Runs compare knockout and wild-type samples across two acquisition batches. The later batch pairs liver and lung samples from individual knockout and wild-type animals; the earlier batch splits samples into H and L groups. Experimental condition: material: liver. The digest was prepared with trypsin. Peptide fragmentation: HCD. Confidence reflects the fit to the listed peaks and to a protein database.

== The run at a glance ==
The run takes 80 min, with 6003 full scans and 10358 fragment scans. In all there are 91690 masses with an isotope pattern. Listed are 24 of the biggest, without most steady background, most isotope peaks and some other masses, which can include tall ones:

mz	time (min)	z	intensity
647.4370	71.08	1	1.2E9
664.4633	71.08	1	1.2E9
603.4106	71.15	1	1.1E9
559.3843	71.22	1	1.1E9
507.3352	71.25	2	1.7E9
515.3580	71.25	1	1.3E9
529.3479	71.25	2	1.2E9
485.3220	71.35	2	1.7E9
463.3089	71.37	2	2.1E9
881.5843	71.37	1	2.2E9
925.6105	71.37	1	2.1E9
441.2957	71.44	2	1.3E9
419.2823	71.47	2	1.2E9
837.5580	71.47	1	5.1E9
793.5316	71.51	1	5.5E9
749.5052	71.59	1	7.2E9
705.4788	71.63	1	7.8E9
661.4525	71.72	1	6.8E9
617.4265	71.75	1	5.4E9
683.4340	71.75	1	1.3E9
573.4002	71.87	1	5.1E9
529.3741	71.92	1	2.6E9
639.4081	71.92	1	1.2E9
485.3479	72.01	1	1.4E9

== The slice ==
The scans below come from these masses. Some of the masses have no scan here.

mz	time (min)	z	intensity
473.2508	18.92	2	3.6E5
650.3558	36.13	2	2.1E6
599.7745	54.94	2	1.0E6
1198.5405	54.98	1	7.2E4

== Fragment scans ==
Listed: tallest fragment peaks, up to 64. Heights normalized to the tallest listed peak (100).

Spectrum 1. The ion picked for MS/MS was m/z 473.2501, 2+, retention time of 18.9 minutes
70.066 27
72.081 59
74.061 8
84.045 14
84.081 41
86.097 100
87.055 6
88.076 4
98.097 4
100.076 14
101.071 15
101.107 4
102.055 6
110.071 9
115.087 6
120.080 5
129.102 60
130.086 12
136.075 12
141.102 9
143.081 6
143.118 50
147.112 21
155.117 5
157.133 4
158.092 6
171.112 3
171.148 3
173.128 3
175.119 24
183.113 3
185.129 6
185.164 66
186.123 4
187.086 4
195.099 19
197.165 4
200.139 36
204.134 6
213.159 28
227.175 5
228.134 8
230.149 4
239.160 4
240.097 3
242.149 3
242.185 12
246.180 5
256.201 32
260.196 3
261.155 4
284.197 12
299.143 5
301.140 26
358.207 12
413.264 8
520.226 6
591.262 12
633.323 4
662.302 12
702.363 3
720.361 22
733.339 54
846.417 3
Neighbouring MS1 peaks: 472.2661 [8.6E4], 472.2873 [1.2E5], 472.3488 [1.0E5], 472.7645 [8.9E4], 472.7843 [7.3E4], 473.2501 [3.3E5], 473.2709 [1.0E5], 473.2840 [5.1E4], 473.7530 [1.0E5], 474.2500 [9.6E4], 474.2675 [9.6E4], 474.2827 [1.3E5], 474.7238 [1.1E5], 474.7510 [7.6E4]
Fragment annotation: 175.119 y1 +R; 520.226 y4 +QC[+57.0215]G; 591.262 y5 +A; 662.302 y6 +A; 733.339 y7 +A; 846.417 y8 +I; 213.159 b2 +VI; 284.197 b3 +A; 158.092 y1-NH3; 185.164 a2; 256.201 a3; 115.087 AA-CO internal; 143.081 AA internal; 157.133 IA-CO internal; 185.129 IA internal; 72.081 imm. V; 84.045 imm. Q-NH3; 86.097 imm. L/I; 101.071 imm. Q
Proposed sequence: VIAAAQC[+57.0215]GR
Estimated probability: 0.99

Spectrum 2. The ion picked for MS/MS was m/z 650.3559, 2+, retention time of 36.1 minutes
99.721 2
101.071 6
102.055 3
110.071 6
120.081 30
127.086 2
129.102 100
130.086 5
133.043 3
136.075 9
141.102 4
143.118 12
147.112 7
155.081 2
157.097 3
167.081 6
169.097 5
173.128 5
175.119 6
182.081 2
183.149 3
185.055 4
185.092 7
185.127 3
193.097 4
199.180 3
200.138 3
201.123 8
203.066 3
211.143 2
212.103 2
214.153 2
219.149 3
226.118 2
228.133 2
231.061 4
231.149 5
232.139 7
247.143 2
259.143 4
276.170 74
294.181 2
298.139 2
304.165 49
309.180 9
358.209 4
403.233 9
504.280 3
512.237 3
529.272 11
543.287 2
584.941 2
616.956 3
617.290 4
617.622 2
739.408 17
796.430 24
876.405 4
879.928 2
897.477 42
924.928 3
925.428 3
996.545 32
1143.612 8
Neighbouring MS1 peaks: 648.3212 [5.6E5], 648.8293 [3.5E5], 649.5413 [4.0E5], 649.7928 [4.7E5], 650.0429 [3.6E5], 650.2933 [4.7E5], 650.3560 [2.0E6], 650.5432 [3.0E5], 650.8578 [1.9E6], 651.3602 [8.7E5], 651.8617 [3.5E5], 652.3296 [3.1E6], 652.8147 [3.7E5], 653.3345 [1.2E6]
Fragment annotation: 175.119 y1 +R; 232.139 y2 +G; 529.272 y5 +PAE; 739.408 y7 +PL; 796.430 y8 +G; 897.477 y9 +T; 996.545 y10 +V; 1143.612 y11 +F; 157.097 b1 +[+57.0215]-V; 304.165 b2 +F; 403.233 b3 +V; 504.280 b4 +T; 543.287 b5-H2O; 129.102 a1; 276.170 a2; 127.086 GP-CO internal; 141.102 PA-CO internal; 155.081 GP internal; 169.097 PA internal; 173.128 VT-CO internal; 183.149 PL-CO internal; 201.123 VT internal; 211.143 PL internal; 219.149 FV-CO internal; 247.143 FV internal; 298.139 PAE internal; 102.055 imm. E; 120.081 imm. F
Proposed sequence: [+57.0215]-VFVTGPLPAEGR
Estimated probability: 0.85

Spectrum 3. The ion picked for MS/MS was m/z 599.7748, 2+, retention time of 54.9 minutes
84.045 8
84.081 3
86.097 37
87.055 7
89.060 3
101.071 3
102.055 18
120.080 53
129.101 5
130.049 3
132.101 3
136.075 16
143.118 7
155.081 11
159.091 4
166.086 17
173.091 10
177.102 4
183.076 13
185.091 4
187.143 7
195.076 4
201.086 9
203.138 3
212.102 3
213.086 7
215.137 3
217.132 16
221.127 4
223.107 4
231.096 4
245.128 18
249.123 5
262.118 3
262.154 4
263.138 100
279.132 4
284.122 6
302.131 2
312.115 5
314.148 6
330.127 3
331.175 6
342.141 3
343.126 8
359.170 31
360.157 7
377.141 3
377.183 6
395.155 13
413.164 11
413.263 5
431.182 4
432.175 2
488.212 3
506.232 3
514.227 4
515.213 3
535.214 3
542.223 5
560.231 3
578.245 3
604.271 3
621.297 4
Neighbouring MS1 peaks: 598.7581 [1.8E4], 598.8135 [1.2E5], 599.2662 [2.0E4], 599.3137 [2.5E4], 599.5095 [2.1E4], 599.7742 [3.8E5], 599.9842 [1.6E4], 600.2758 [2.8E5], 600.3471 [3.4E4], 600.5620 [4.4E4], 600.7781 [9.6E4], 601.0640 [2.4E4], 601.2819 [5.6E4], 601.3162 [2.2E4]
Fragment annotation: 166.086 y1 +F; 263.138 y2 +P; 377.183 y3 +N; 621.297 y5 +PF; 201.086 b2 +EA; 330.127 b3 +E; 431.182 b4 +T; 578.245 b5 +F; 245.128 y2-H2O; 359.170 y3-H2O; 360.157 y3-NH3; 604.271 y5-NH3; 183.076 b2-H2O; 312.115 b3-H2O; 413.164 b4-H2O; 560.231 b5-H2O; 102.055 a1; 173.091 a2; 302.131 a3; 212.102 NP internal; 213.086 ET-H2O internal; 221.127 TF-CO internal; 231.096 ET internal; 249.123 TF internal; 262.118 FN internal; 84.045 imm. E-H2O; 87.055 imm. N; 120.080 imm. F
Proposed sequence: EAETFPFNPF
Estimated probability: 0.99

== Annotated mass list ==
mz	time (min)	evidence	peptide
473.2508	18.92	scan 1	VIAAAQC[+57.0215]GR
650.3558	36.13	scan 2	[+57.0215]-VFVTGPLPAEGR
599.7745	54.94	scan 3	EAETFPFNPF
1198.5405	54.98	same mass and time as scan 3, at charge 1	EAETFPFNPF